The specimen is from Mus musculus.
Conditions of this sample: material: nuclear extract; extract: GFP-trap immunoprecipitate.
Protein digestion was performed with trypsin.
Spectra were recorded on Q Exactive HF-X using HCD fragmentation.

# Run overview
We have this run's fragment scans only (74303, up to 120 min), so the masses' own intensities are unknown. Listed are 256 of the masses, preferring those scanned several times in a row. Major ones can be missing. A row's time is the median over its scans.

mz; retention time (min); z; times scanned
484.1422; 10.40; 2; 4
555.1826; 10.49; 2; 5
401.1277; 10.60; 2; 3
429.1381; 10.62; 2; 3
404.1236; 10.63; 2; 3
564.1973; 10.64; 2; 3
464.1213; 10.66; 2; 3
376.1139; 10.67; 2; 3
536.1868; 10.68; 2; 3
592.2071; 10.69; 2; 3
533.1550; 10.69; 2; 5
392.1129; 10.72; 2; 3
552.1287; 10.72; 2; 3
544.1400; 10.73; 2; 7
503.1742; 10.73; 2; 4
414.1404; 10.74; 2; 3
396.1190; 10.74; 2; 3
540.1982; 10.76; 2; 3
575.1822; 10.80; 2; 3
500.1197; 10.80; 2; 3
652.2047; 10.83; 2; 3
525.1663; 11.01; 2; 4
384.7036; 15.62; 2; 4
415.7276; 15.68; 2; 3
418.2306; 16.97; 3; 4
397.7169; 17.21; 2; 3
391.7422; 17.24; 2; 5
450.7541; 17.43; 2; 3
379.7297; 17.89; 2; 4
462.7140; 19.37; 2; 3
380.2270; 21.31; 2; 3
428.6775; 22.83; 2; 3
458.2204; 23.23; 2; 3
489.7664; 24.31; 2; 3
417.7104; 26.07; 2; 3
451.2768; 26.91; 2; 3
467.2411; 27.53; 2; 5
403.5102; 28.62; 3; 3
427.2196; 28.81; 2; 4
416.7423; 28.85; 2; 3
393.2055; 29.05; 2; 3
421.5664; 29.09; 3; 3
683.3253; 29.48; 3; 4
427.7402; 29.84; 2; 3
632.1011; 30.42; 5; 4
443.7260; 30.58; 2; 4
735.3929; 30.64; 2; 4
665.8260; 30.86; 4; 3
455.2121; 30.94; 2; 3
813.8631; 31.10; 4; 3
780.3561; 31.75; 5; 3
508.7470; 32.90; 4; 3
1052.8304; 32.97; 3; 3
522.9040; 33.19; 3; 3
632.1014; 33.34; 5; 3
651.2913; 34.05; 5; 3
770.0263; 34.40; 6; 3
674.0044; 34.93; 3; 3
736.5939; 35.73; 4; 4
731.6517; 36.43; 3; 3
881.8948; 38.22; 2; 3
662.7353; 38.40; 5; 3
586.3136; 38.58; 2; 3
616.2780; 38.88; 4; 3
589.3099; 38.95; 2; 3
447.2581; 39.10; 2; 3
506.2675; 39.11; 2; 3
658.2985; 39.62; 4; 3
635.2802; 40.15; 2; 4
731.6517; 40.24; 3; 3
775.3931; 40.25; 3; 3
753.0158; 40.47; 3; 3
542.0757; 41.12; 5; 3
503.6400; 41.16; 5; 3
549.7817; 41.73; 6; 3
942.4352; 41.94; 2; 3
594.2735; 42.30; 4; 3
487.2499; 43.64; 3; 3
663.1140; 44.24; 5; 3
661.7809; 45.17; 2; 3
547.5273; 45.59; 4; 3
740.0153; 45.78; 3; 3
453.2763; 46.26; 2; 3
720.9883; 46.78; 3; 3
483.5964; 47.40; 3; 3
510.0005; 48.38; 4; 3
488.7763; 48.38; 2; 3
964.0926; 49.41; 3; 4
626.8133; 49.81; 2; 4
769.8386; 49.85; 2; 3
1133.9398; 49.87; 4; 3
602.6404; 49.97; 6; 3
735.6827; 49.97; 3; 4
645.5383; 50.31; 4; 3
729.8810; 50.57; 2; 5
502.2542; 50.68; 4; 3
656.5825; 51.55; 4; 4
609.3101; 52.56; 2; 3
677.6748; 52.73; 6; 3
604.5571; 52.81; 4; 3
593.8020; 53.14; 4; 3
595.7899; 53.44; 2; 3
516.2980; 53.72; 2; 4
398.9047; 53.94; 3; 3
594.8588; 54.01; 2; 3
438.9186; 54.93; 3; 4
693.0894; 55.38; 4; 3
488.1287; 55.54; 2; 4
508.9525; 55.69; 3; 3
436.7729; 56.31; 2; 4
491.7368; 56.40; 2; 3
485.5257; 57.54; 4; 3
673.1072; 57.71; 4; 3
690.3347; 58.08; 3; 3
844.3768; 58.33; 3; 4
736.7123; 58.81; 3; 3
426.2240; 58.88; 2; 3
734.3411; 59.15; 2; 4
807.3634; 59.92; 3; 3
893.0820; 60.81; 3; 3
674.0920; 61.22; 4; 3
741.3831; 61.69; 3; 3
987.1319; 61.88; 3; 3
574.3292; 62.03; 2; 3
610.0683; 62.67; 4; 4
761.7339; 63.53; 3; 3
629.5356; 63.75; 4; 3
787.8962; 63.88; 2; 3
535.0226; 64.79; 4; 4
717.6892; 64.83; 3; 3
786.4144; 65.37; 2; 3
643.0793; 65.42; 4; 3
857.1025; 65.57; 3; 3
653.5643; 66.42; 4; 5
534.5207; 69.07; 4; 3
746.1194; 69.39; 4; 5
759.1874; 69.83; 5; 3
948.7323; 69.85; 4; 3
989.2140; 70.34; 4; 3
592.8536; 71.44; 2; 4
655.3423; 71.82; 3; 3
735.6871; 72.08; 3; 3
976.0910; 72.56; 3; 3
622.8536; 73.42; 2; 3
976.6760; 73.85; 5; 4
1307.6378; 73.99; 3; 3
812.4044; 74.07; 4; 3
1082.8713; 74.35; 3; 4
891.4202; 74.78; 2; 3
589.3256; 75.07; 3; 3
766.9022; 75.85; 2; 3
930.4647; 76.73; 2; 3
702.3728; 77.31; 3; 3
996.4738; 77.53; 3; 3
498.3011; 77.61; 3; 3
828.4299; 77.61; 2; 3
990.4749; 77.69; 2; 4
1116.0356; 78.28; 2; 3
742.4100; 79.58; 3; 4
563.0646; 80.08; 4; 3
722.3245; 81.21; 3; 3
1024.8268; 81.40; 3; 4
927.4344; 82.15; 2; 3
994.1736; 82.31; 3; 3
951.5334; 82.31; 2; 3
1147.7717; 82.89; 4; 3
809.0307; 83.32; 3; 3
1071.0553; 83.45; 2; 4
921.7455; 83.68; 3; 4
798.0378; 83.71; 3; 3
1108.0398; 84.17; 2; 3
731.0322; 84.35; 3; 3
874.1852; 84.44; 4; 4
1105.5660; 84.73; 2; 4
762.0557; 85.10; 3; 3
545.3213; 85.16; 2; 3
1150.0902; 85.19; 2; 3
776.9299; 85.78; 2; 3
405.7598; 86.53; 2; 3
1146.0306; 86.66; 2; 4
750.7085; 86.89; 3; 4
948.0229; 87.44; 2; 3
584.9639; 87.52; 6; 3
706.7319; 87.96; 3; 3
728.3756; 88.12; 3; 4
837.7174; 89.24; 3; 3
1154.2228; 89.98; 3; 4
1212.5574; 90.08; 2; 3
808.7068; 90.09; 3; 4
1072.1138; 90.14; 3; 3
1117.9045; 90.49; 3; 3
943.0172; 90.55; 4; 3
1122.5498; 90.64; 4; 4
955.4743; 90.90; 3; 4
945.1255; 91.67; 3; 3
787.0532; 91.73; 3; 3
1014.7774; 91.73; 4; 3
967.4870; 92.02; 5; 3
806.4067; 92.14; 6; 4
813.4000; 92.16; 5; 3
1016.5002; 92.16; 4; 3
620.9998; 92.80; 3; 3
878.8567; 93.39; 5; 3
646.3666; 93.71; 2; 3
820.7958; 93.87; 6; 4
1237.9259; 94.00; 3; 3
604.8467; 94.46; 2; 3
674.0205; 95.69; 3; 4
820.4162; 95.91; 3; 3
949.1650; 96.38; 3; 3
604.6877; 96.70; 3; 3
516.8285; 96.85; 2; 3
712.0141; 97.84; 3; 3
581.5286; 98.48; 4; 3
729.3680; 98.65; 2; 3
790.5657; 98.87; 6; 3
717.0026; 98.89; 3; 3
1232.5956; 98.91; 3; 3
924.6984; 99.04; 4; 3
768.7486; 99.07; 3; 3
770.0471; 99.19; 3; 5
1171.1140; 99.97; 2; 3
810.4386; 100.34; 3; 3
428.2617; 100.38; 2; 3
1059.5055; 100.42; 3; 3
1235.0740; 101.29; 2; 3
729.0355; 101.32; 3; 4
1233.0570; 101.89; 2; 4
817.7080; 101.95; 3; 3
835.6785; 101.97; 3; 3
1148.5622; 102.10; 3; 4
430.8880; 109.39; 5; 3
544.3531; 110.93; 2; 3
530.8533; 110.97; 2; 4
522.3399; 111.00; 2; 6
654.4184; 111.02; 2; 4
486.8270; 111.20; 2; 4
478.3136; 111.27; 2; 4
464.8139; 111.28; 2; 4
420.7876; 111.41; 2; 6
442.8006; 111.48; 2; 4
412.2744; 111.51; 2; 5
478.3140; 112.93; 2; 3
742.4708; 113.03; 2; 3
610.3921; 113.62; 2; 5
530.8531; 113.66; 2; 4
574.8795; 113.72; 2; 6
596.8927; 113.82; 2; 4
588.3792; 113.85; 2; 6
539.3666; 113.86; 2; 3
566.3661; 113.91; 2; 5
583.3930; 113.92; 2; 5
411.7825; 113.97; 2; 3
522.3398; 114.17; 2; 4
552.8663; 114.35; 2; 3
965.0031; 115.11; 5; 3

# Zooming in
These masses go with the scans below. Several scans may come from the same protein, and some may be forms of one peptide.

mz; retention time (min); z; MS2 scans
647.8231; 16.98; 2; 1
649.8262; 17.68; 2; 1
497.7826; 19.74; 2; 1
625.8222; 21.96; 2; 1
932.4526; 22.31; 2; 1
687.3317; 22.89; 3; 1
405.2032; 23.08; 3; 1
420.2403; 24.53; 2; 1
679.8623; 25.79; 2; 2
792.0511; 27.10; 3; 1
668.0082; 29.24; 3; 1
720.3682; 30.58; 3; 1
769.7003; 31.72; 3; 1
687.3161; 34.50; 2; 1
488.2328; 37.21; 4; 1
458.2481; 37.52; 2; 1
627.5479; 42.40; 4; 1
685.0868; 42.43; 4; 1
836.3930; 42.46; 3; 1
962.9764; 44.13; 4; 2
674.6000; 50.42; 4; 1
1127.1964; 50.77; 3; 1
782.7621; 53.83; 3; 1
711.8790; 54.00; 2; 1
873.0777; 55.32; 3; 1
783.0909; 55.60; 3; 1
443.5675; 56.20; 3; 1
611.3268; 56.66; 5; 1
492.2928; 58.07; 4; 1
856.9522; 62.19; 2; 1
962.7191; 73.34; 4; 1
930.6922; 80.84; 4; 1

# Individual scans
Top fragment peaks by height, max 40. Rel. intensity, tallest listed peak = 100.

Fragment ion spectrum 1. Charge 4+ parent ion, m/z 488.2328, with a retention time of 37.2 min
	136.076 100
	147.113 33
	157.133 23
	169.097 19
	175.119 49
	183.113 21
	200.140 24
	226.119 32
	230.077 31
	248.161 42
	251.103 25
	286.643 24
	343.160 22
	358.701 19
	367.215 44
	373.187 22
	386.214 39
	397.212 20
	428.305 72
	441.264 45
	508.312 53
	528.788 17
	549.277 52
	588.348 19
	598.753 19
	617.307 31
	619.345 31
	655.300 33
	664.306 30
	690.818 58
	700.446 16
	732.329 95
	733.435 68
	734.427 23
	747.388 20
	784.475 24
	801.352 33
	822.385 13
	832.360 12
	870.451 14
Assignment: GALNDVALEEHHDYPNR
Probability correct: 99%
Not ruled out: none in contention
Marked peaks: 136.076 is immonium Y, 690.818 is y11^2+, 549.277 is y4, 175.119 is y1, 386.214 is y3, 655.300 is y10^2+, 664.306 is y5, 343.160 is internal LND, 598.753 is y9^2+

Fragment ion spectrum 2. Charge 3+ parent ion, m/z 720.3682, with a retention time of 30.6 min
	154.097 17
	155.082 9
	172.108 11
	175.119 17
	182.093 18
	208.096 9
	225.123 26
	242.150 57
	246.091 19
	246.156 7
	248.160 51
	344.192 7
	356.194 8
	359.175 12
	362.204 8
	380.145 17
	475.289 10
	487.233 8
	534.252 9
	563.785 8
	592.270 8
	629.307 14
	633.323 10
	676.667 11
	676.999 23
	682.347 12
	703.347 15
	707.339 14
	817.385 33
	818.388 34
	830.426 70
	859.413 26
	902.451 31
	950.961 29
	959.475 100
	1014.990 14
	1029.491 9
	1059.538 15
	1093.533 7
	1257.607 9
Assignment: LQNGSPLAERPHPEVNGDTK
Probability correct: 90%
Not ruled out: none in contention
Marked peaks: 959.475 is y18^2+, 830.426 is y15^2+, 242.150 is b2, 248.160 is y2, 902.451 is y17^2+, 950.961 is y18-NH3^2+, 859.413 is y8, 225.123 is b2-NH3, 1014.990 is y19-NH3^2+, 633.323 is y6, 534.252 is y5, 356.194 is b3, 1093.533 is y10

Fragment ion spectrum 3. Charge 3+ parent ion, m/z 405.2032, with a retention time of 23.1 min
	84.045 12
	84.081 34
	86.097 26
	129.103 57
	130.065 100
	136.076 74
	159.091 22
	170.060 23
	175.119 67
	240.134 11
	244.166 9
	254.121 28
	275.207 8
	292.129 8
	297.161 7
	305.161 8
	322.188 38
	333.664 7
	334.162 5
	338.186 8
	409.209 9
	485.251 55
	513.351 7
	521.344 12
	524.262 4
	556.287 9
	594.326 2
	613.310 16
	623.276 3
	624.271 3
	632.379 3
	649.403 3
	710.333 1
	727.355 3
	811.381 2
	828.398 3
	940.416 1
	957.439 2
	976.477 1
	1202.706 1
Assignment: QKETNGAYFR
Probability correct: 99%
Not ruled out: none in contention
Marked peaks: 136.076 is immonium Y, 175.119 is y1, 485.251 is y3, 322.188 is y2, 84.081 is immonium K-NH3, 613.310 is y5, 84.045 is immonium E-H2O, 240.134 is b2-NH3, 556.287 is y4, 305.161 is y2-NH3, 292.129 is internal GAY, 828.398 is y7, 727.355 is y6, 957.439 is y8, 811.381 is y7-NH3, 710.333 is y6-NH3, 940.416 is y8-NH3

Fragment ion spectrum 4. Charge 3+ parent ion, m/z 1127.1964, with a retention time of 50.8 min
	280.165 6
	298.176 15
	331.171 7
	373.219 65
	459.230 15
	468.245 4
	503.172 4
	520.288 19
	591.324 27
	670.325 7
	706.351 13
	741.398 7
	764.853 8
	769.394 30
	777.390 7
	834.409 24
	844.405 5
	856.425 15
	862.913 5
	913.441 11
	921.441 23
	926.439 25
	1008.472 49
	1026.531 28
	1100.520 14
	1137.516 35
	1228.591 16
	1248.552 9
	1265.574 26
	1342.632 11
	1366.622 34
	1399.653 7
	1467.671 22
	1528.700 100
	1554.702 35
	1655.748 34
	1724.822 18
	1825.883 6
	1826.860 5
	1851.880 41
Assignment: SSRQPNVSGLSDNGEPVTSTTQESSGADAFPTR
Probability correct: 99%
Not ruled out: none in contention
Marked peaks: 1528.700 is b15, 373.219 is y3, 1008.472 is y10, 1851.880 is y18, 1137.516 is y11, 1554.702 is y15, 1655.748 is y16, 1366.622 is y13, 769.394 is b7, 1026.531 is b10, 591.324 is y5, 1265.574 is y12, 926.439 is y18^2+, 834.409 is y8, 921.441 is y9, 1467.671 is y14, 520.288 is y4, 1724.822 is b17, 1228.591 is b12, 856.425 is b8, 459.230 is b4, 298.176 is internal PVT, 706.351 is y6, 913.441 is b9, 1342.632 is b13, 1248.552 is y12-NH3, 764.853 is b15^2+, 777.390 is y7, 331.171 is b3, 1399.653 is b14, 741.398 is a7, 670.325 is b6, 280.165 is internal PVT-H2O, 862.913 is b17^2+

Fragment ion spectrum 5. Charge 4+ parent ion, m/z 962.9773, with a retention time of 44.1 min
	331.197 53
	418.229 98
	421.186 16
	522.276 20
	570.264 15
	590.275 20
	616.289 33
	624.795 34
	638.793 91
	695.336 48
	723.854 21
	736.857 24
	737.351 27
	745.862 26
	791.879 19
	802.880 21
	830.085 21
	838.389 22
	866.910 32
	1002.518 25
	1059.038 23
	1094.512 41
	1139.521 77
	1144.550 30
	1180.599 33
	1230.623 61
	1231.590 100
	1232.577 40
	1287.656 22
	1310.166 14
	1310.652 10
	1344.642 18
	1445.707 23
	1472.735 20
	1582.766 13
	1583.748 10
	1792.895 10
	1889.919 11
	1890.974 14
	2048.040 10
Assignment: DLHRYPNQDHLTNQNLPPIHTLHQQTFGDSPSK
Probability correct: 99%
Not ruled out: none in contention
Marked peaks: 418.229 is y4, 638.793 is b10^2+, 1139.521 is b9, 1230.623 is y22^2+, 331.197 is y3, 695.336 is b11^2+, 1094.512 is y10, 616.289 is y11^2+, 866.910 is b14^2+, 1144.550 is b29^3+, 737.351 is y7, 745.862 is b12^2+, 736.857 is b12-H2O^2+, 1445.707 is y13, 1059.038 is y19^2+, 838.389 is y8, 802.880 is b13^2+, 590.275 is y6, 522.276 is b4, 791.879 is y14^2+, 1344.642 is y12, 570.264 is b9^2+, 1582.766 is y14, 1889.919 is y17, 1792.895 is y16

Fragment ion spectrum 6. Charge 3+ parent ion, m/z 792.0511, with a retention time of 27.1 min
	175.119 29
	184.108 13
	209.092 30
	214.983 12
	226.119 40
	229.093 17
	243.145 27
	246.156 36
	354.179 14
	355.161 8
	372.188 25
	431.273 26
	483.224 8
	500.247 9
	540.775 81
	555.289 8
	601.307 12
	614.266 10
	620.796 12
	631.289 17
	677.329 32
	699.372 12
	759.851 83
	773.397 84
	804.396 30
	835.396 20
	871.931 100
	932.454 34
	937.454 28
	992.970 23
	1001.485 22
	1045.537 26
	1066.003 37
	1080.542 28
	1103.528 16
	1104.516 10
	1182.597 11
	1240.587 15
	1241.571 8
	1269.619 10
Assignment: NKEQMPQTFSHLQGSNDKQR with an M+1 precursor
Probability correct: 99%
Not ruled out: none in contention
Marked peaks: 871.931 is y15^2+, 226.119 is b2-NH3, 1066.003 is y18^2+, 932.454 is y8, 804.396 is y7, 175.119 is y1, 937.454 is y16^2+, 243.145 is b2, 1045.537 is y9, 431.273 is y3, 372.188 is b3, 992.970 is y17-NH3^2+, 1001.485 is y17^2+, 631.289 is b5, 354.179 is b3-H2O, 1182.597 is y10, 1269.619 is y11, 614.266 is b5-NH3, 1104.516 is b9, 500.247 is b4, 355.161 is b3-NH3, 483.224 is b4-NH3

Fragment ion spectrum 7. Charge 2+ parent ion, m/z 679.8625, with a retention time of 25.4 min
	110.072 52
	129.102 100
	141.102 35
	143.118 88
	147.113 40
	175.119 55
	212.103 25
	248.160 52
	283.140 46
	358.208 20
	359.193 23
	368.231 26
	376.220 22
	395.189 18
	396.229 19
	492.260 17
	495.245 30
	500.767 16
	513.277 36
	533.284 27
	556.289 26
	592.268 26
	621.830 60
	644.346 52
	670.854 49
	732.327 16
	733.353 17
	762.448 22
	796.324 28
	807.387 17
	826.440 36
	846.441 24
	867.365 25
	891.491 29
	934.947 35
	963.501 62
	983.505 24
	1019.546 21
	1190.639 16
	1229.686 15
Assignment: APNLHEALHQTK
Probability correct: 99%
Not ruled out: none in contention
Marked peaks: 129.102 is y1-H2O, 963.501 is y8, 110.072 is immonium H, 644.346 is y11^2+, 248.160 is y2, 670.854 is p-H2O^2+, 283.140 is b3, 147.113 is y1, 513.277 is y4, 826.440 is y7, 141.102 is a2, 533.284 is b5, 368.231 is a4, 556.289 is b10^2+, 212.103 is internal PN, 846.441 is b8, 983.505 is b9, 359.193 is y3-NH3, 376.220 is y3, 358.208 is y3-H2O, 396.229 is b4, 733.353 is b7, 492.260 is b9^2+, 1190.639 is y10

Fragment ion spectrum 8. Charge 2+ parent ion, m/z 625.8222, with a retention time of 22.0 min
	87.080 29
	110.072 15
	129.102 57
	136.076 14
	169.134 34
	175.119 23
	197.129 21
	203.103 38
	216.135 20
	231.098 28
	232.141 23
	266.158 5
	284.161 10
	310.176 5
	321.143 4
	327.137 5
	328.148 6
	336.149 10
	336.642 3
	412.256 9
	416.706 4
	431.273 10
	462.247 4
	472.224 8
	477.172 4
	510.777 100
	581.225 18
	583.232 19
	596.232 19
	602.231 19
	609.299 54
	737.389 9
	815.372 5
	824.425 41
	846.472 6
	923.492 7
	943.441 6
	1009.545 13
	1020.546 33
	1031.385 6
Assignment: TEPVSKPSSYR
Probability correct: 99%
Not ruled out: none in contention
Marked peaks: 510.777 is y9^2+, 609.299 is y5, 824.425 is y7, 203.103 is a2, 169.134 is internal PV-CO, 1020.546 is y9, 231.098 is b2, 175.119 is y1, 197.129 is internal PV, 216.135 is internal SK, 136.076 is immonium Y, 284.161 is internal PVS, 412.256 is internal PVSK, 737.389 is y6, 923.492 is y8, 328.148 is b3, 462.247 is y8^2+

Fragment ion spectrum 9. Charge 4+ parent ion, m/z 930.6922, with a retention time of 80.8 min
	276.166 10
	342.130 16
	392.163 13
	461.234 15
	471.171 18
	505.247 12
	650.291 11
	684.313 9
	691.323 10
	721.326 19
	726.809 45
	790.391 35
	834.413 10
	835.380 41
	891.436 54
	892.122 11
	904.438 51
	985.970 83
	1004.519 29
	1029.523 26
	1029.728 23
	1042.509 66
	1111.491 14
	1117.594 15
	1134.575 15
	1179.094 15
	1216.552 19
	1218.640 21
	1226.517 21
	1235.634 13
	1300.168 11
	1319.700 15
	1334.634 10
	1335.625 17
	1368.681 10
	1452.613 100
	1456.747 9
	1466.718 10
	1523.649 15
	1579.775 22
Assignment: EVGAKPEDEQFHVLPMYIIAPEDEFGSTEGQEK
Probability correct: 90%
Not ruled out: none in contention
Marked peaks: 1452.613 is y13, 985.970 is b17^2+, 1042.509 is b18^2+, 904.438 is b16^2+, 726.809 is y13^2+, 835.380 is y8, 790.391 is b14^2+, 1579.775 is b14, 1226.517 is y11, 471.171 is internal PEDE, 342.130 is internal PED, 1134.575 is b20^2+, 1523.649 is y14, 461.234 is y4, 1111.491 is y10, 392.163 is internal PMY, 505.247 is internal LPMY, 691.323 is y6, 684.313 is b12^2+

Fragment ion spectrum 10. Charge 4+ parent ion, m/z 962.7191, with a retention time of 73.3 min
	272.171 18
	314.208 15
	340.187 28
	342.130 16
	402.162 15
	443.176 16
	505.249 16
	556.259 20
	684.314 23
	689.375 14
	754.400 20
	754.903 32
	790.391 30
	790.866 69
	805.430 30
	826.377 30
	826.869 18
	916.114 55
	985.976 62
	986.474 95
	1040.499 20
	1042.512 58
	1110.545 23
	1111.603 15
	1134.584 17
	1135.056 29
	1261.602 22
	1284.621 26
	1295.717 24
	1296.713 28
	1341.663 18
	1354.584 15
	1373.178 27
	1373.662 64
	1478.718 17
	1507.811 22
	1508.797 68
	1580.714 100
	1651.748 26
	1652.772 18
Against scan 9, this peptide measures about 128.11 Da heavier. Shared peaks include scan 9's b12^2+, b14^2+, b17^2+, b18^2+ and b20^2+. Moved by the same mass, divided by the ion's charge: scan 9's y13 to 1580.714 (y14 here), y13^2+ to 790.866 (y14^2+ here), y14 to 1651.748 (y15 here).
Assignment: EVGAKPEDEQFHVLPMYIIAPEDEFGSTEGQEKK
Probability correct: 60%
Not ruled out: none in contention
Marked peaks: 1580.714 is y14, 986.474 is b17^2+ isotope, 790.866 is y14^2+, 985.976 is b17^2+, 1042.512 is b18^2+, 790.391 is b14^2+, 826.377 is y15^2+, 1135.056 is y20^2+, 1651.748 is y15, 684.314 is b12^2+, 1110.545 is y10, 1134.584 is b20^2+, 505.249 is internal LPMY, 342.130 is internal PED, 689.375 is internal PMYIIA

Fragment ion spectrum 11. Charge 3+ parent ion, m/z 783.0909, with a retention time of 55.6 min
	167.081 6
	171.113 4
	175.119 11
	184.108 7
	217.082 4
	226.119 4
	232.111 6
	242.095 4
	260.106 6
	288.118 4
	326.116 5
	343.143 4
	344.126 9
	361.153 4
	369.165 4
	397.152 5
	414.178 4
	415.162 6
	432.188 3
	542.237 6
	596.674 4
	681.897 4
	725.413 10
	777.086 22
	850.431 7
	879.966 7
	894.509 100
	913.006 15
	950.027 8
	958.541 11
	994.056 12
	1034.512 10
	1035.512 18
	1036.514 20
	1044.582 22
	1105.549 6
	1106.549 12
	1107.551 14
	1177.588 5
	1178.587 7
Assignment: QMTAQPQLSGPVIRQPPTLQ[Deamidated]R
Probability correct: 45%
Not ruled out: QMTAQPQLSGPVIRQ[Deamidated]PPTLQR, 40%
Too few site-determining ions to place the modification firmly.
Marked peaks for the first candidate: 894.509 is y16^2+, 1044.582 is y19^2+, 777.086 is p-H2O^3+, 994.056 is y18^2+, 958.541 is y17^2+, 175.119 is y1, 725.413 is y13^2+, 344.126 is b3-NH3, 950.027 is y17-NH3^2+, 260.106 is b2, 232.111 is a2, 415.162 is b4-NH3, 542.237 is b5-H2O, 681.897 is y12^2+, 226.119 is internal QP, 414.178 is b4-H2O, 361.153 is b3, 242.095 is b2-H2O, 343.143 is b3-H2O, 432.188 is b4

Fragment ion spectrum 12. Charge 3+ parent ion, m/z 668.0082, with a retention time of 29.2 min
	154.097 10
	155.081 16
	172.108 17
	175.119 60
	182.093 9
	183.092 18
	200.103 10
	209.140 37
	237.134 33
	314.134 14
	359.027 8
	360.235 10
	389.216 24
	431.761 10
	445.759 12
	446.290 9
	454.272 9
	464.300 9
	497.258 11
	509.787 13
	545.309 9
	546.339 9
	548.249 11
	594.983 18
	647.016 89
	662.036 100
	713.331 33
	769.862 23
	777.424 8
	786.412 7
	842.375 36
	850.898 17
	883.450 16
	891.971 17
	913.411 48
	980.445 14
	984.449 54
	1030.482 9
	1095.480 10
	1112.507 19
Assignment: HVKVPTDIQAAESENHAR
Probability correct: 99%
Not ruled out: none in contention
Marked peaks: 175.119 is y1, 984.449 is y9, 913.411 is y8, 209.140 is a2, 842.375 is y7, 713.331 is y6, 237.134 is b2, 389.216 is b7^2+, 769.862 is y14^2+, 1112.507 is y10, 172.108 is internal QA-CO, 883.450 is y16^2+, 314.134 is internal PTD, 509.787 is b9^2+, 445.759 is b8^2+, 497.258 is y4, 548.249 is y10-NH3^2+, 1095.480 is y10-NH3, 200.103 is internal QA, 446.290 is b4-H2O, 464.300 is b4, 545.309 is b10^2+, 777.424 is b7

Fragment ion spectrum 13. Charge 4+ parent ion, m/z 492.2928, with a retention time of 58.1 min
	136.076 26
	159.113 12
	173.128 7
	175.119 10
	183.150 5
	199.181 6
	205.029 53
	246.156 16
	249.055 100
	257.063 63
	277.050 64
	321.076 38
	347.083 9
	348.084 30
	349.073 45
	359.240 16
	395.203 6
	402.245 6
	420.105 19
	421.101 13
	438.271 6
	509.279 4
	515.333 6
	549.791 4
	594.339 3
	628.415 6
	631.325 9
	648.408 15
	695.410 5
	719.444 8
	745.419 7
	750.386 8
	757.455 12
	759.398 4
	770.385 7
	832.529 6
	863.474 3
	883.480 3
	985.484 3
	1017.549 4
Assignment: LGSHLQNLATVIAPIYKK
Probability correct: 90%
Not ruled out: none in contention
Marked peaks: 136.076 is immonium Y, 648.408 is y5, 750.386 is b7, 719.444 is y6, 438.271 is y3, 832.529 is y7, 395.203 is b4, 509.279 is b10-H2O^2+, 1017.549 is b10-H2O, 863.474 is b8

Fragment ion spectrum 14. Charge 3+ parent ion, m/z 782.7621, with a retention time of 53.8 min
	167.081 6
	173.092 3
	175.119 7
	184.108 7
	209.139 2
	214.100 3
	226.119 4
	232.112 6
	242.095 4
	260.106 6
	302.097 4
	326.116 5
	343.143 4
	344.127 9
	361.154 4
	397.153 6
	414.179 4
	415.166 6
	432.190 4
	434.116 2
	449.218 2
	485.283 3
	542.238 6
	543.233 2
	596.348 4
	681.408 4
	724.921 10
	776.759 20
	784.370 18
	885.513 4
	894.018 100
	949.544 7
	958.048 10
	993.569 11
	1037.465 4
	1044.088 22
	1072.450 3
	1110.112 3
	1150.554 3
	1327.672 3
Assignment: QMTAQPQLSGPVIRQPPTLQR
Probability correct: 90%
Not ruled out: none in contention
Marked peaks: 894.018 is y16^2+, 1044.088 is y19^2+, 776.759 is p-H2O^3+, 993.569 is y18^2+, 958.048 is y17^2+, 724.921 is y13^2+, 344.127 is b3-NH3, 175.119 is y1, 260.106 is b2, 415.166 is b4-NH3, 542.238 is b5-H2O, 232.112 is a2, 885.513 is y16-NH3^2+, 414.179 is b4-H2O, 361.154 is b3, 226.119 is internal QP, 681.408 is y12^2+, 432.190 is b4, 596.348 is y5-H2O, 343.143 is b3-H2O, 242.095 is b2-H2O, 173.092 is internal TA

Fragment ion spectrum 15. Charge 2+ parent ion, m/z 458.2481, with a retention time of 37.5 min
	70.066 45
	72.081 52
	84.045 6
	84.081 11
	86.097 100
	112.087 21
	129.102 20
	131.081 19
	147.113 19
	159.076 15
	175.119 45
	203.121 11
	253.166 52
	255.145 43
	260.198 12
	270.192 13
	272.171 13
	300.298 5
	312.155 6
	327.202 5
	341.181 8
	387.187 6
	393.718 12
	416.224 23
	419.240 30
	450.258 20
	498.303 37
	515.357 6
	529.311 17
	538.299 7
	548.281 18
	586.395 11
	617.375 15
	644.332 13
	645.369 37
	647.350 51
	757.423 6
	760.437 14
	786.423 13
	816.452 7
Assignment: SALDIGPSR
Probability correct: 98%
Not ruled out: none in contention
Marked peaks: 86.097 is immonium L/I, 175.119 is y1, 70.066 is immonium P, 416.224 is y4, 112.087 is immonium R-NH3, 131.081 is a2, 529.311 is y5, 159.076 is b2, 644.332 is y6, 757.423 is y7, 387.187 is b4
Looks chimeric with: LRVEFPR, 2+, precursor 458.77. Ions: 270.192 is b2, 272.171 is y2, 419.240 is y3, 498.303 is b4, 548.281 is y4, 645.369 is b5, 647.350 is y5

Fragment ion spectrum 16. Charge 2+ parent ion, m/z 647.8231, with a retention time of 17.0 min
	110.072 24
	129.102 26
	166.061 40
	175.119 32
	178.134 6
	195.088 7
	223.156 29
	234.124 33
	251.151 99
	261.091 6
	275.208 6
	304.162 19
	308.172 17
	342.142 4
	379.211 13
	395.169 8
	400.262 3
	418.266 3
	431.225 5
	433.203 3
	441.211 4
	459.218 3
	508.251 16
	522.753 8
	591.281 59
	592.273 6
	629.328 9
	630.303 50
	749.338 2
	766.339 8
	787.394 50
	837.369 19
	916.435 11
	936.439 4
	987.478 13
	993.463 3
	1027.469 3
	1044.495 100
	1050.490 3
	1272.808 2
Assignment: LHGAEPKEEER
Probability correct: 99%
Not ruled out: none in contention
Marked peaks: 1044.495 is y9, 251.151 is b2, 591.281 is y10^2+, 787.394 is y6, 175.119 is y1, 223.156 is a2, 110.072 is immonium H, 304.162 is y2, 308.172 is b3, 508.251 is b5, 379.211 is b4, 987.478 is y8, 916.435 is y7, 522.753 is y9^2+, 395.169 is internal HGAE, 195.088 is internal HG, 433.203 is y3, 1027.469 is y9-NH3
Looks chimeric with: TGSGGVASSSESNR, 2+, precursor 648.29. Ions: 459.218 is b6, 592.273 is y5, 766.339 is y7, 837.369 is y8, 936.439 is y9, 993.463 is y10

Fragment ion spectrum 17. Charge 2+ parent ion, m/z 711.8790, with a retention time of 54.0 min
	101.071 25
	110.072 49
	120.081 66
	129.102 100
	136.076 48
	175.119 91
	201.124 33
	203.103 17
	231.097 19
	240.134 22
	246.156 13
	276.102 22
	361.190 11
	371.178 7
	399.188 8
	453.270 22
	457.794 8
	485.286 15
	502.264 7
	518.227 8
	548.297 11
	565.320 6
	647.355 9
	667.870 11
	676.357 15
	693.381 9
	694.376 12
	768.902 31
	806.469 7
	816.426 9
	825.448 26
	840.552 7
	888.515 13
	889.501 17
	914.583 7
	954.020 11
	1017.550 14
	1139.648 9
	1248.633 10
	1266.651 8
Assignment: MGSIEVLQSFRR
Probability correct: 99%
Not ruled out: none in contention
Marked peaks: 175.119 is y1, 120.081 is immonium F, 101.071 is immonium Q, 453.270 is y7^2+, 276.102 is b3, 676.357 is y5-NH3, 1017.550 is y8-NH3, 888.515 is y7-NH3, 548.297 is y4-NH3, 1248.633 is b11, 693.381 is y5, 518.227 is b5, 371.178 is b4-H2O, 806.469 is y6, 565.320 is y4

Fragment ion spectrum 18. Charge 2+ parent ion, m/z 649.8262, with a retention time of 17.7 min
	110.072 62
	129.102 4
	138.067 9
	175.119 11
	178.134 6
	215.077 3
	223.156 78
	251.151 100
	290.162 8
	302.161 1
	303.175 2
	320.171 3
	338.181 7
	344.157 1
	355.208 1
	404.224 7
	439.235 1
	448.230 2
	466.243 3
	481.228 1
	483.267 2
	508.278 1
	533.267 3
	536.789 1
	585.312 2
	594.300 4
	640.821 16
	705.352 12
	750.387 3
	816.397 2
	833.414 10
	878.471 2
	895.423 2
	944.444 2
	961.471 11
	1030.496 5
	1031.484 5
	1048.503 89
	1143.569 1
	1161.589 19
Assignment: HLSQQATETQR
Probability correct: 99%
Not ruled out: none in contention
Marked peaks: 251.151 is b2, 1048.503 is y9, 223.156 is a2, 110.072 is immonium H, 1161.589 is y10, 640.821 is p-H2O^2+, 705.352 is y6, 175.119 is y1, 961.471 is y8, 833.414 is y7, 404.224 is y3, 338.181 is b3, 1030.496 is y9-H2O, 1031.484 is y9-NH3, 594.300 is b5, 466.243 is b4, 320.171 is b3-H2O, 533.267 is y4, 895.423 is b8, 944.444 is y8-NH3, 303.175 is y2, 448.230 is b4-H2O, 1143.569 is y10-H2O, 344.157 is internal SQQ

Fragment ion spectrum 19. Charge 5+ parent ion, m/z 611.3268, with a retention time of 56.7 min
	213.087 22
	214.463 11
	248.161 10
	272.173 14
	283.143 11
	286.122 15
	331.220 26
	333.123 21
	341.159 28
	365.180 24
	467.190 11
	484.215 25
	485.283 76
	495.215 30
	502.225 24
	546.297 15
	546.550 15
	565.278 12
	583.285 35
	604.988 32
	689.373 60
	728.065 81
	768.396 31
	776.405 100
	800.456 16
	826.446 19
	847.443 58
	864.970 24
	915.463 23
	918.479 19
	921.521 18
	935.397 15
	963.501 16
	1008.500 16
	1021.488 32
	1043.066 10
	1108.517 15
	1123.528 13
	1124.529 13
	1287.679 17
Compared with scan 7, the neutral mass is about 1693.89 Da heavier. The peaks in common include scan 7's y2, y7 and y8.
Assignment: QTQGSVQAAPGWIELKAPNLHEALHQTK
Probability correct: 90%
Not ruled out: none in contention
Marked peaks: 728.065 is y19^3+, 847.443 is b24^3+, 583.285 is b6-H2O, 341.159 is internal PGW, 484.215 is b5-H2O, 864.970 is y15^2+, 502.225 is b5, 213.087 is b2-NH3, 826.446 is y7, 921.521 is y16^2+, 1287.679 is y11, 800.456 is y14^2+, 963.501 is y8, 1043.066 is y18^2+, 248.161 is y2

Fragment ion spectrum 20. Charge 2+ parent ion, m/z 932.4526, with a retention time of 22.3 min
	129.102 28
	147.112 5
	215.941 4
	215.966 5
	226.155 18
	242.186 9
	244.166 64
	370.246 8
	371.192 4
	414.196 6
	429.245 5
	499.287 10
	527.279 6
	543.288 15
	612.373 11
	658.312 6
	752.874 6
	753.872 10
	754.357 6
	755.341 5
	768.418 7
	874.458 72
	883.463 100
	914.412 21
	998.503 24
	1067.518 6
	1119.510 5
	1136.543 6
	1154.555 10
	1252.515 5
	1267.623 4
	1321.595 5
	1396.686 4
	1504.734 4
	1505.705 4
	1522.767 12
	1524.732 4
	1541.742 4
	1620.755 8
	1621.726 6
Assignment: IKQEISS[Phospho]PSRDNGQPK
Probability correct: 95%
Not ruled out: IKQEIS[Phospho]SPSRDNGQPK, 5%
Too few site-determining ions to place the modification firmly.
Marked peaks for the first candidate: 883.463 is p-H3PO4^2+, 244.166 is y2, 129.102 is y1-H2O, 998.503 is y9, 226.155 is y2-H2O, 543.288 is y5, 1522.767 is b14-H3PO4, 612.373 is b5, 499.287 is b4, 1154.555 is y11-H3PO4, 242.186 is b2, 370.246 is b3, 1620.755 is b14, 768.418 is b7-H3PO4, 1067.518 is y10-H3PO4, 658.312 is y6, 1252.515 is y11, 1321.595 is b11, 429.245 is y4, 147.112 is y1, 1524.732 is y14-H3PO4, 1396.686 is y13-H3PO4, 1267.623 is y12-H3PO4, 371.192 is internal QEI

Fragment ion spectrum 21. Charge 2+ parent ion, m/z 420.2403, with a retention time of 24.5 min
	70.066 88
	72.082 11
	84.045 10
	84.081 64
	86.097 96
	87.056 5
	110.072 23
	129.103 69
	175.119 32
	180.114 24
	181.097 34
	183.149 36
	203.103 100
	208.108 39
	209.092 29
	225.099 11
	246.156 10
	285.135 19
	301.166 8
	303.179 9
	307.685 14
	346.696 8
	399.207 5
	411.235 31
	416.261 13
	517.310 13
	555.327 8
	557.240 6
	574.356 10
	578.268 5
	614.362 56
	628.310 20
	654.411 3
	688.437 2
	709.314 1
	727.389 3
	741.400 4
Assignment: QPPTLQR
Probability correct: 98%
Not ruled out: none in contention
Marked peaks: 86.097 is immonium L/I, 70.066 is immonium P, 614.362 is y5, 208.108 is b2-H2O, 175.119 is y1, 411.235 is p-H2O^2+, 209.092 is b2-NH3, 307.685 is y5^2+, 517.310 is y4, 416.261 is y3, 84.045 is immonium Q-NH3, 303.179 is y2

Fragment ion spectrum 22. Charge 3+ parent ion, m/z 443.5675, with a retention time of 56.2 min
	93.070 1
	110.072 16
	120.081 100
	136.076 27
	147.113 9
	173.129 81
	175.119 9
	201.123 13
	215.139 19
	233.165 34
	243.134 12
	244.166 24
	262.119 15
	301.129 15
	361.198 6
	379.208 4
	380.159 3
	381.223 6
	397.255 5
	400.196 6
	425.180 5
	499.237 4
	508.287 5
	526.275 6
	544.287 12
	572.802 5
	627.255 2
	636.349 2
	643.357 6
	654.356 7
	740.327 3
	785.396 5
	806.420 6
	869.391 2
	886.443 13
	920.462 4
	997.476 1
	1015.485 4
Assignment: SIIETMEQHLK
Probability correct: 99%
Not ruled out: none in contention
Marked peaks: 173.129 is a2, 110.072 is immonium H, 201.123 is b2, 886.443 is y7, 147.113 is y1, 654.356 is y5, 397.255 is y3, 508.287 is y4-NH3, 785.396 is y6, 1015.485 is y8, 499.237 is y8-H2O^2+, 379.208 is internal QHL, 636.349 is y5-H2O, 997.476 is y8-H2O

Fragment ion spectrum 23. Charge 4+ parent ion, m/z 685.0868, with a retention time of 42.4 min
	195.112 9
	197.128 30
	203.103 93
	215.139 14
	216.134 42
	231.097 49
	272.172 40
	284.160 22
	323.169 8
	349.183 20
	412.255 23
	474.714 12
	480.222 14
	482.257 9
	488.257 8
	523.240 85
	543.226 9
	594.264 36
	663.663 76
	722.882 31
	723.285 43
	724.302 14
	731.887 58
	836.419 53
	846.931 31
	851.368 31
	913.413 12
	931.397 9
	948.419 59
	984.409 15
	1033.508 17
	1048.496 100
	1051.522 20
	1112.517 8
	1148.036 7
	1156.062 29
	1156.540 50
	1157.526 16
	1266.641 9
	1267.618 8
Assignment: TEPVSKPSSYRYPLSPPQENMSSR
Probability correct: 90%
Not ruled out: none in contention
Marked peaks: 1048.496 is y18^2+, 203.103 is a2, 523.240 is y9^2+, 948.419 is y8, 836.419 is y22^3+, 231.097 is b2, 216.134 is internal SK, 594.264 is y5, 851.368 is y7, 846.931 is b15^2+, 197.128 is internal PV, 1156.062 is y20^2+, 412.255 is internal PVSK, 284.160 is internal PVS, 349.183 is y3, 480.222 is y4, 474.714 is y8^2+, 931.397 is y8-NH3, 195.112 is internal PP, 323.169 is internal PPQ

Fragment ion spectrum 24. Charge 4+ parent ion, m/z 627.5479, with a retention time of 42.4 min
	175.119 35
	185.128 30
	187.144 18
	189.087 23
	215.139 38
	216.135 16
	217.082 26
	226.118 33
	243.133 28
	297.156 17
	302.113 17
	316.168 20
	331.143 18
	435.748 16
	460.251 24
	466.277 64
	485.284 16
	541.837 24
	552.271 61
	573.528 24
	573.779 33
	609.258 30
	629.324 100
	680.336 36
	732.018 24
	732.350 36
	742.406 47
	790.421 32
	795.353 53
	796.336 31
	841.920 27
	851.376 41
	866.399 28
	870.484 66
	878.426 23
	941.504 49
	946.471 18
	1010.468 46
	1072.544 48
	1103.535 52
Assignment: TDPSSEAHPQAPSVPQYHFQQR
Probability correct: 90%
Not ruled out: none in contention
Marked peaks: 552.271 is y8^2+, 1103.535 is y8, 732.350 is y19^3+ isotope, 175.119 is y1, 573.779 is y20^4+ isotope, 841.920 is y14^2+, 217.082 is b2, 732.018 is y19^3+, 573.528 is y20^4+, 189.087 is a2, 878.426 is y6

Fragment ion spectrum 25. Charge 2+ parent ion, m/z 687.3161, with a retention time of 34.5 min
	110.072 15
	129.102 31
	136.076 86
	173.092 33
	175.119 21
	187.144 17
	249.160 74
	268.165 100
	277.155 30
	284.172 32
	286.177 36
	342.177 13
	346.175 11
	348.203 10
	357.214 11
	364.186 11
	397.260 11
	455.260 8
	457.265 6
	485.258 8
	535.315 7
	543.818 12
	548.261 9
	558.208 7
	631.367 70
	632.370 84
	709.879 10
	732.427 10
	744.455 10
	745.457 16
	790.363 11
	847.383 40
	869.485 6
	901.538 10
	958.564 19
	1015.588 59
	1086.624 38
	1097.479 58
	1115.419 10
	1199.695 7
Assignment: YLSYGNQNMQR
Probability correct: 99%
Not ruled out: none in contention
Marked peaks: 136.076 is immonium Y, 249.160 is a2, 1097.479 is y9, 847.383 is y7, 277.155 is b2, 175.119 is y1, 364.186 is b3, 790.363 is y6, 346.175 is b3-H2O, 548.261 is y4

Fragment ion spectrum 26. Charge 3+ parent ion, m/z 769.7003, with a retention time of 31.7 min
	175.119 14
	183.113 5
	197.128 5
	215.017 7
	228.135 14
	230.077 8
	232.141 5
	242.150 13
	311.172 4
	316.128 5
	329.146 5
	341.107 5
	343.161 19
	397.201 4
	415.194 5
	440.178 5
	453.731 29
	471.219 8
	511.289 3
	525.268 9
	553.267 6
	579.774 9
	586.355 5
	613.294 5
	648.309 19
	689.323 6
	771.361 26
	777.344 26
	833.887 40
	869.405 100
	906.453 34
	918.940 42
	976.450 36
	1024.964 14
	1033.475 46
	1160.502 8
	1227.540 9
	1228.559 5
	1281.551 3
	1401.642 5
Compared with scan 1, the neutral mass is about 357.18 Da heavier. Recurring here: that scan's y1. Shifted by that mass, divided by the ion's charge: scan 1's y4 to 906.453 (y7 here), y9^2+ to 777.344 (y12^2+ here), y10^2+ to 833.887 (y13^2+ here), y11^2+ to 869.405 (y14^2+ here).
Assignment: GALNDVALEEHHDYPNRSNR
Probability correct: 99%
Not ruled out: none in contention
Marked peaks: 869.405 is y14^2+, 1033.475 is y17^2+, 918.940 is y15^2+, 833.887 is y13^2+, 976.450 is y16^2+, 906.453 is y7, 453.731 is y7^2+, 777.344 is y12^2+, 343.161 is internal LND, 648.309 is y10^2+, 175.119 is y1, 228.135 is internal LN, 1024.964 is y17-NH3^2+, 242.150 is b3, 579.774 is y9^2+, 230.077 is internal ND, 471.219 is b5, 689.323 is y17^3+, 553.267 is b6-NH3, 329.146 is internal NDV, 1401.642 is b13

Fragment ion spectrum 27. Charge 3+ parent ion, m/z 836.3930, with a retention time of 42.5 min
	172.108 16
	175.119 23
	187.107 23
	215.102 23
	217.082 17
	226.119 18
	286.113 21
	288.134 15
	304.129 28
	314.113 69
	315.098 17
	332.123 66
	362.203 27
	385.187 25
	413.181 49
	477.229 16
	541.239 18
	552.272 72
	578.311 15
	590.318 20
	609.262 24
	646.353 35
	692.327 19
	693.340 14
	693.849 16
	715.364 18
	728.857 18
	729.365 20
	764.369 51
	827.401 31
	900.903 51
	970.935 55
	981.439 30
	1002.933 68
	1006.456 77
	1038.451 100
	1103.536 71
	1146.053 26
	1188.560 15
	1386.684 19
The same neutral mass as scan 24, at another charge and at about the same time. Shared peaks include scan 24's b2, y1, y8 and y8^2+.
Assignment: TDPSSEAHPQAPSVPQYHFQQR
Probability correct: 90%
Not ruled out: none in contention
Marked peaks: 552.272 is y8^2+, 1103.536 is y8, 764.369 is y20^3+, 1146.053 is y20^2+, 609.262 is internal PSSEAH, 175.119 is y1, 729.365 is y12^2+, 1386.684 is y11, 715.364 is y5, 217.082 is b2, 693.849 is y11^2+, 578.311 is y4

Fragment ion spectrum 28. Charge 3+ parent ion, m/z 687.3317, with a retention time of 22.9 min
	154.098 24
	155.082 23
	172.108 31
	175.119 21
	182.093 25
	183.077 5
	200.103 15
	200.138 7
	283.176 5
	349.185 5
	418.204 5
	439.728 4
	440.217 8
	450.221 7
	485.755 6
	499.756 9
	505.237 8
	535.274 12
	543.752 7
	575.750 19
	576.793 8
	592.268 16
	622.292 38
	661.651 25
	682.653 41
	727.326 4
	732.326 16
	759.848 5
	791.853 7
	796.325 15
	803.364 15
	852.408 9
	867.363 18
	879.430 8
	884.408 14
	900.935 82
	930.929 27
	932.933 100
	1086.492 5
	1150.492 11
Assignment: AKGESNIFEESQERNHGK
Probability correct: 60%
Not ruled out: none in contention
Marked peaks: 930.929 is y16^2+, 803.364 is b14^2+, 200.138 is b2

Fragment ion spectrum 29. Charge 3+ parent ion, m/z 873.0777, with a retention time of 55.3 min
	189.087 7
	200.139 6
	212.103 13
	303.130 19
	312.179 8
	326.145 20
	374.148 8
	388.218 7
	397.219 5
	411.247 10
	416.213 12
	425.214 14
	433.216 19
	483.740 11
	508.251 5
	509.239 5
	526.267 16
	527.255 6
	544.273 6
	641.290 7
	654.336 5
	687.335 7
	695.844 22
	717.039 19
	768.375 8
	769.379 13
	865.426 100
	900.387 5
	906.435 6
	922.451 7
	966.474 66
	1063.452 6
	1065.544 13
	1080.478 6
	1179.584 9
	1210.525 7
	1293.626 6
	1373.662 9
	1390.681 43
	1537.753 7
Assignment: TSNLQNMQYFPNNVTPNQDVHR
Probability correct: 99%
Not ruled out: none in contention
Marked peaks: 865.426 is y7, 966.474 is y8, 1390.681 is y12, 695.844 is y12^2+, 326.145 is internal PNN, 433.216 is y7^2+, 303.130 is b3, 425.214 is internal PNNV, 769.379 is y13^2+, 1065.544 is y9, 212.103 is internal PN, 416.213 is b4, 483.740 is y8^2+, 411.247 is y3, 1373.662 is y12-NH3, 1179.584 is y10, 768.375 is y6, 374.148 is internal QNM, 312.179 is y2, 1210.525 is b10-NH3, 1537.753 is y13, 388.218 is a4, 641.290 is b6-NH3, 687.335 is y12-NH3^2+, 189.087 is b2, 1293.626 is y11, 544.273 is b5, 1080.478 is b9, 1063.452 is b9-NH3, 654.336 is y5, 900.387 is b8-NH3

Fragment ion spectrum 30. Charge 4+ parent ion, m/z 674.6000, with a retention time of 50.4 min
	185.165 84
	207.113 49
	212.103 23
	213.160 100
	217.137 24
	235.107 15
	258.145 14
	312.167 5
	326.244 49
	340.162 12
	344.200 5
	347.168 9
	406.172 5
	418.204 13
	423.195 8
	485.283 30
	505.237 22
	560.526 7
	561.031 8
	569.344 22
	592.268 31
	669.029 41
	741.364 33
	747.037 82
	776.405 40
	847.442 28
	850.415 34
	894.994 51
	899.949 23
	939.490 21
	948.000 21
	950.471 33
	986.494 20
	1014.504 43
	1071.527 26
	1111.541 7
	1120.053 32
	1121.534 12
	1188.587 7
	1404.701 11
Assignment: IVLMPNGATVSAHSEENTRGELLEK
Probability correct: 90%
Not ruled out: none in contention
Marked peaks: 213.160 is b2, 185.165 is a2, 747.037 is y21^3+, 326.244 is b3, 1014.504 is y19^2+, 850.415 is y15^2+, 950.471 is y17^2+, 1120.053 is y21^2+, 1071.527 is y20^2+, 212.103 is internal PN, 899.949 is y16^2+, 258.145 is y2-H2O, 340.162 is internal PNGA, 1404.701 is y12, 1111.541 is y21-NH3^2+, 344.200 is internal VLM

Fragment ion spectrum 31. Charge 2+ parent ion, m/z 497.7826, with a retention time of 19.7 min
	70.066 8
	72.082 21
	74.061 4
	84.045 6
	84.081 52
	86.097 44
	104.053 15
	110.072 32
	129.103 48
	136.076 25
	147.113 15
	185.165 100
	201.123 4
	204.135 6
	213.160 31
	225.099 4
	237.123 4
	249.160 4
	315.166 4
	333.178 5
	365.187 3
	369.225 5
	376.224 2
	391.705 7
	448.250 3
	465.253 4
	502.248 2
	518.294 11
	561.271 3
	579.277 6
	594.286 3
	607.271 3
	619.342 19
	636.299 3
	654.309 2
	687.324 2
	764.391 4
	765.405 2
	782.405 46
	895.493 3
Assignment: VIYTGKEGK
Probability correct: 99%
Not ruled out: none in contention
Marked peaks: 185.165 is a2, 84.081 is immonium K-NH3, 129.103 is y1-H2O, 782.405 is y7, 86.097 is immonium L/I, 213.160 is b2, 136.076 is immonium Y, 72.082 is immonium V, 619.342 is y6, 147.113 is y1, 518.294 is y5, 391.705 is y7^2+, 84.045 is immonium E-H2O, 204.135 is y2, 333.178 is y3, 764.391 is y7-H2O, 74.061 is immonium T, 315.166 is y3-H2O, 448.250 is y8^2+, 895.493 is y8, 376.224 is b3

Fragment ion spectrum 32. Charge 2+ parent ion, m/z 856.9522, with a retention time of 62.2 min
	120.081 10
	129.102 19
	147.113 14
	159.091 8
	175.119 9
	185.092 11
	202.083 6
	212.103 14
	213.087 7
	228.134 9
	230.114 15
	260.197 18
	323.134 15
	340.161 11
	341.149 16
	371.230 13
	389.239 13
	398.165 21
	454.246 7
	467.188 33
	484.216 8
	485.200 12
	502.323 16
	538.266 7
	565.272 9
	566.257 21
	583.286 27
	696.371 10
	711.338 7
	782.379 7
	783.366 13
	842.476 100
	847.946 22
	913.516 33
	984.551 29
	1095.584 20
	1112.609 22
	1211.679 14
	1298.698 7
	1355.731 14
Assignment: QTQGSVQAAPGWIELK
Probability correct: 99%
Not ruled out: none in contention
Marked peaks: 842.476 is y7, 913.516 is y8, 984.551 is y9, 583.286 is b6-H2O, 847.946 is p-H2O^2+, 1112.609 is y10, 398.165 is b4-NH3, 1095.584 is y10-NH3, 129.102 is y1-H2O, 260.197 is y2, 341.149 is b3-NH3, 502.323 is y4, 230.114 is b2, 147.113 is y1, 1355.731 is y13, 212.103 is b2-H2O, 1211.679 is y11, 389.239 is y3, 371.230 is y3-H2O, 783.366 is b8-NH3, 485.200 is b5-NH3, 340.161 is b3-H2O, 696.371 is internal PGWIEL, 228.134 is internal VQ, 159.091 is immonium W, 484.216 is b5-H2O, 454.246 is internal PGWI, 782.379 is b8-H2O, 711.338 is b7-H2O, 1298.698 is y12, 213.087 is b2-NH3

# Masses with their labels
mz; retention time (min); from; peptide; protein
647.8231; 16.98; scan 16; LHGAEPKEEER; Tet2
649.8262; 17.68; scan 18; HLSQQATETQR; Tet2
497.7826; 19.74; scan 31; VIYTGKEGK; Tet2 (or a close relative)
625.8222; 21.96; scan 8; TEPVSKPSSYR; Tet2
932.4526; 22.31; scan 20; IKQEISS[Phospho]PSRDNGQPK (site uncertain); Tet2
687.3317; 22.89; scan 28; AKGESNIFEESQERNHGK (uncertain); Tet2, if the peptide is right
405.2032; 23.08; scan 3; QKETNGAYFR; Tet2
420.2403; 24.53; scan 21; QPPTLQR; Tet2
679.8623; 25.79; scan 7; APNLHEALHQTK; Tet2
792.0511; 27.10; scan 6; NKEQMPQTFSHLQGSNDKQR with an M+1 precursor; Tet2
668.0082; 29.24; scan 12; HVKVPTDIQAAESENHAR; Tet2
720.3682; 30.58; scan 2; LQNGSPLAERPHPEVNGDTK; Tet2
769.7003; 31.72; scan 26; GALNDVALEEHHDYPNRSNR; Tet2
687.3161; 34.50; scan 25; YLSYGNQNMQR; Tet2
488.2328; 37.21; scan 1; GALNDVALEEHHDYPNR; Tet2
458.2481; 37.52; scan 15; SALDIGPSR; Tet2
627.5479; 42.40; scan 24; TDPSSEAHPQAPSVPQYHFQQR; Tet2
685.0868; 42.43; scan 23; TEPVSKPSSYRYPLSPPQENMSSR; Tet2
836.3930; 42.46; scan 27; TDPSSEAHPQAPSVPQYHFQQR; Tet2
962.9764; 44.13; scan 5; DLHRYPNQDHLTNQNLPPIHTLHQQTFGDSPSK; Tet2
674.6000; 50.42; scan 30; IVLMPNGATVSAHSEENTRGELLEK; Tet2
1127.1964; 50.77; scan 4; SSRQPNVSGLSDNGEPVTSTTQESSGADAFPTR; Tet2
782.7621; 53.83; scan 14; QMTAQPQLSGPVIRQPPTLQR; Tet2
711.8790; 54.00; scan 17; MGSIEVLQSFRR; Tet2
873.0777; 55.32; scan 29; TSNLQNMQYFPNNVTPNQDVHR; Tet2
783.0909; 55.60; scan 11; QMTAQPQLSGPVIRQPPTLQ[Deamidated]R (site uncertain); Tet2
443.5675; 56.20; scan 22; SIIETMEQHLK; Tet2
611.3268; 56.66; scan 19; QTQGSVQAAPGWIELKAPNLHEALHQTK; Tet2
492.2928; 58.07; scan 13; LGSHLQNLATVIAPIYKK; Tet2
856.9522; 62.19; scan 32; QTQGSVQAAPGWIELK; Tet2
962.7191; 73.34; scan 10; EVGAKPEDEQFHVLPMYIIAPEDEFGSTEGQEKK (uncertain); Tet2, if the peptide is right
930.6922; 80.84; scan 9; EVGAKPEDEQFHVLPMYIIAPEDEFGSTEGQEK; Tet2

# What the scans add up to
- Scans 1, 2, 3, 4, 5, 6, 7, 8, 9, 11, 12, 13, 14, 15, 16, 17, 18, 19, 20, 21, 22, 23, 24, 25, 26, 27, 29, 30, 31 and 32: 28 peptides of Methylcytosine dioxygenase TET2 (Tet2, Q4JK59). These scans cover residues 35-54, 134-166, 194-218, 310-318, 356-365, 402-421, 513-540, 625-646, 654-664, 704-723, 807-828, 928-978, 998-1015, 1093-1101, 1224-1252, 1318-1350, 1354-1365, 1426-1446 and 1584-1627 of its 1912 residues. 1 of the peptides could also come from a close relative. Scans 10 and 28 may belong here too.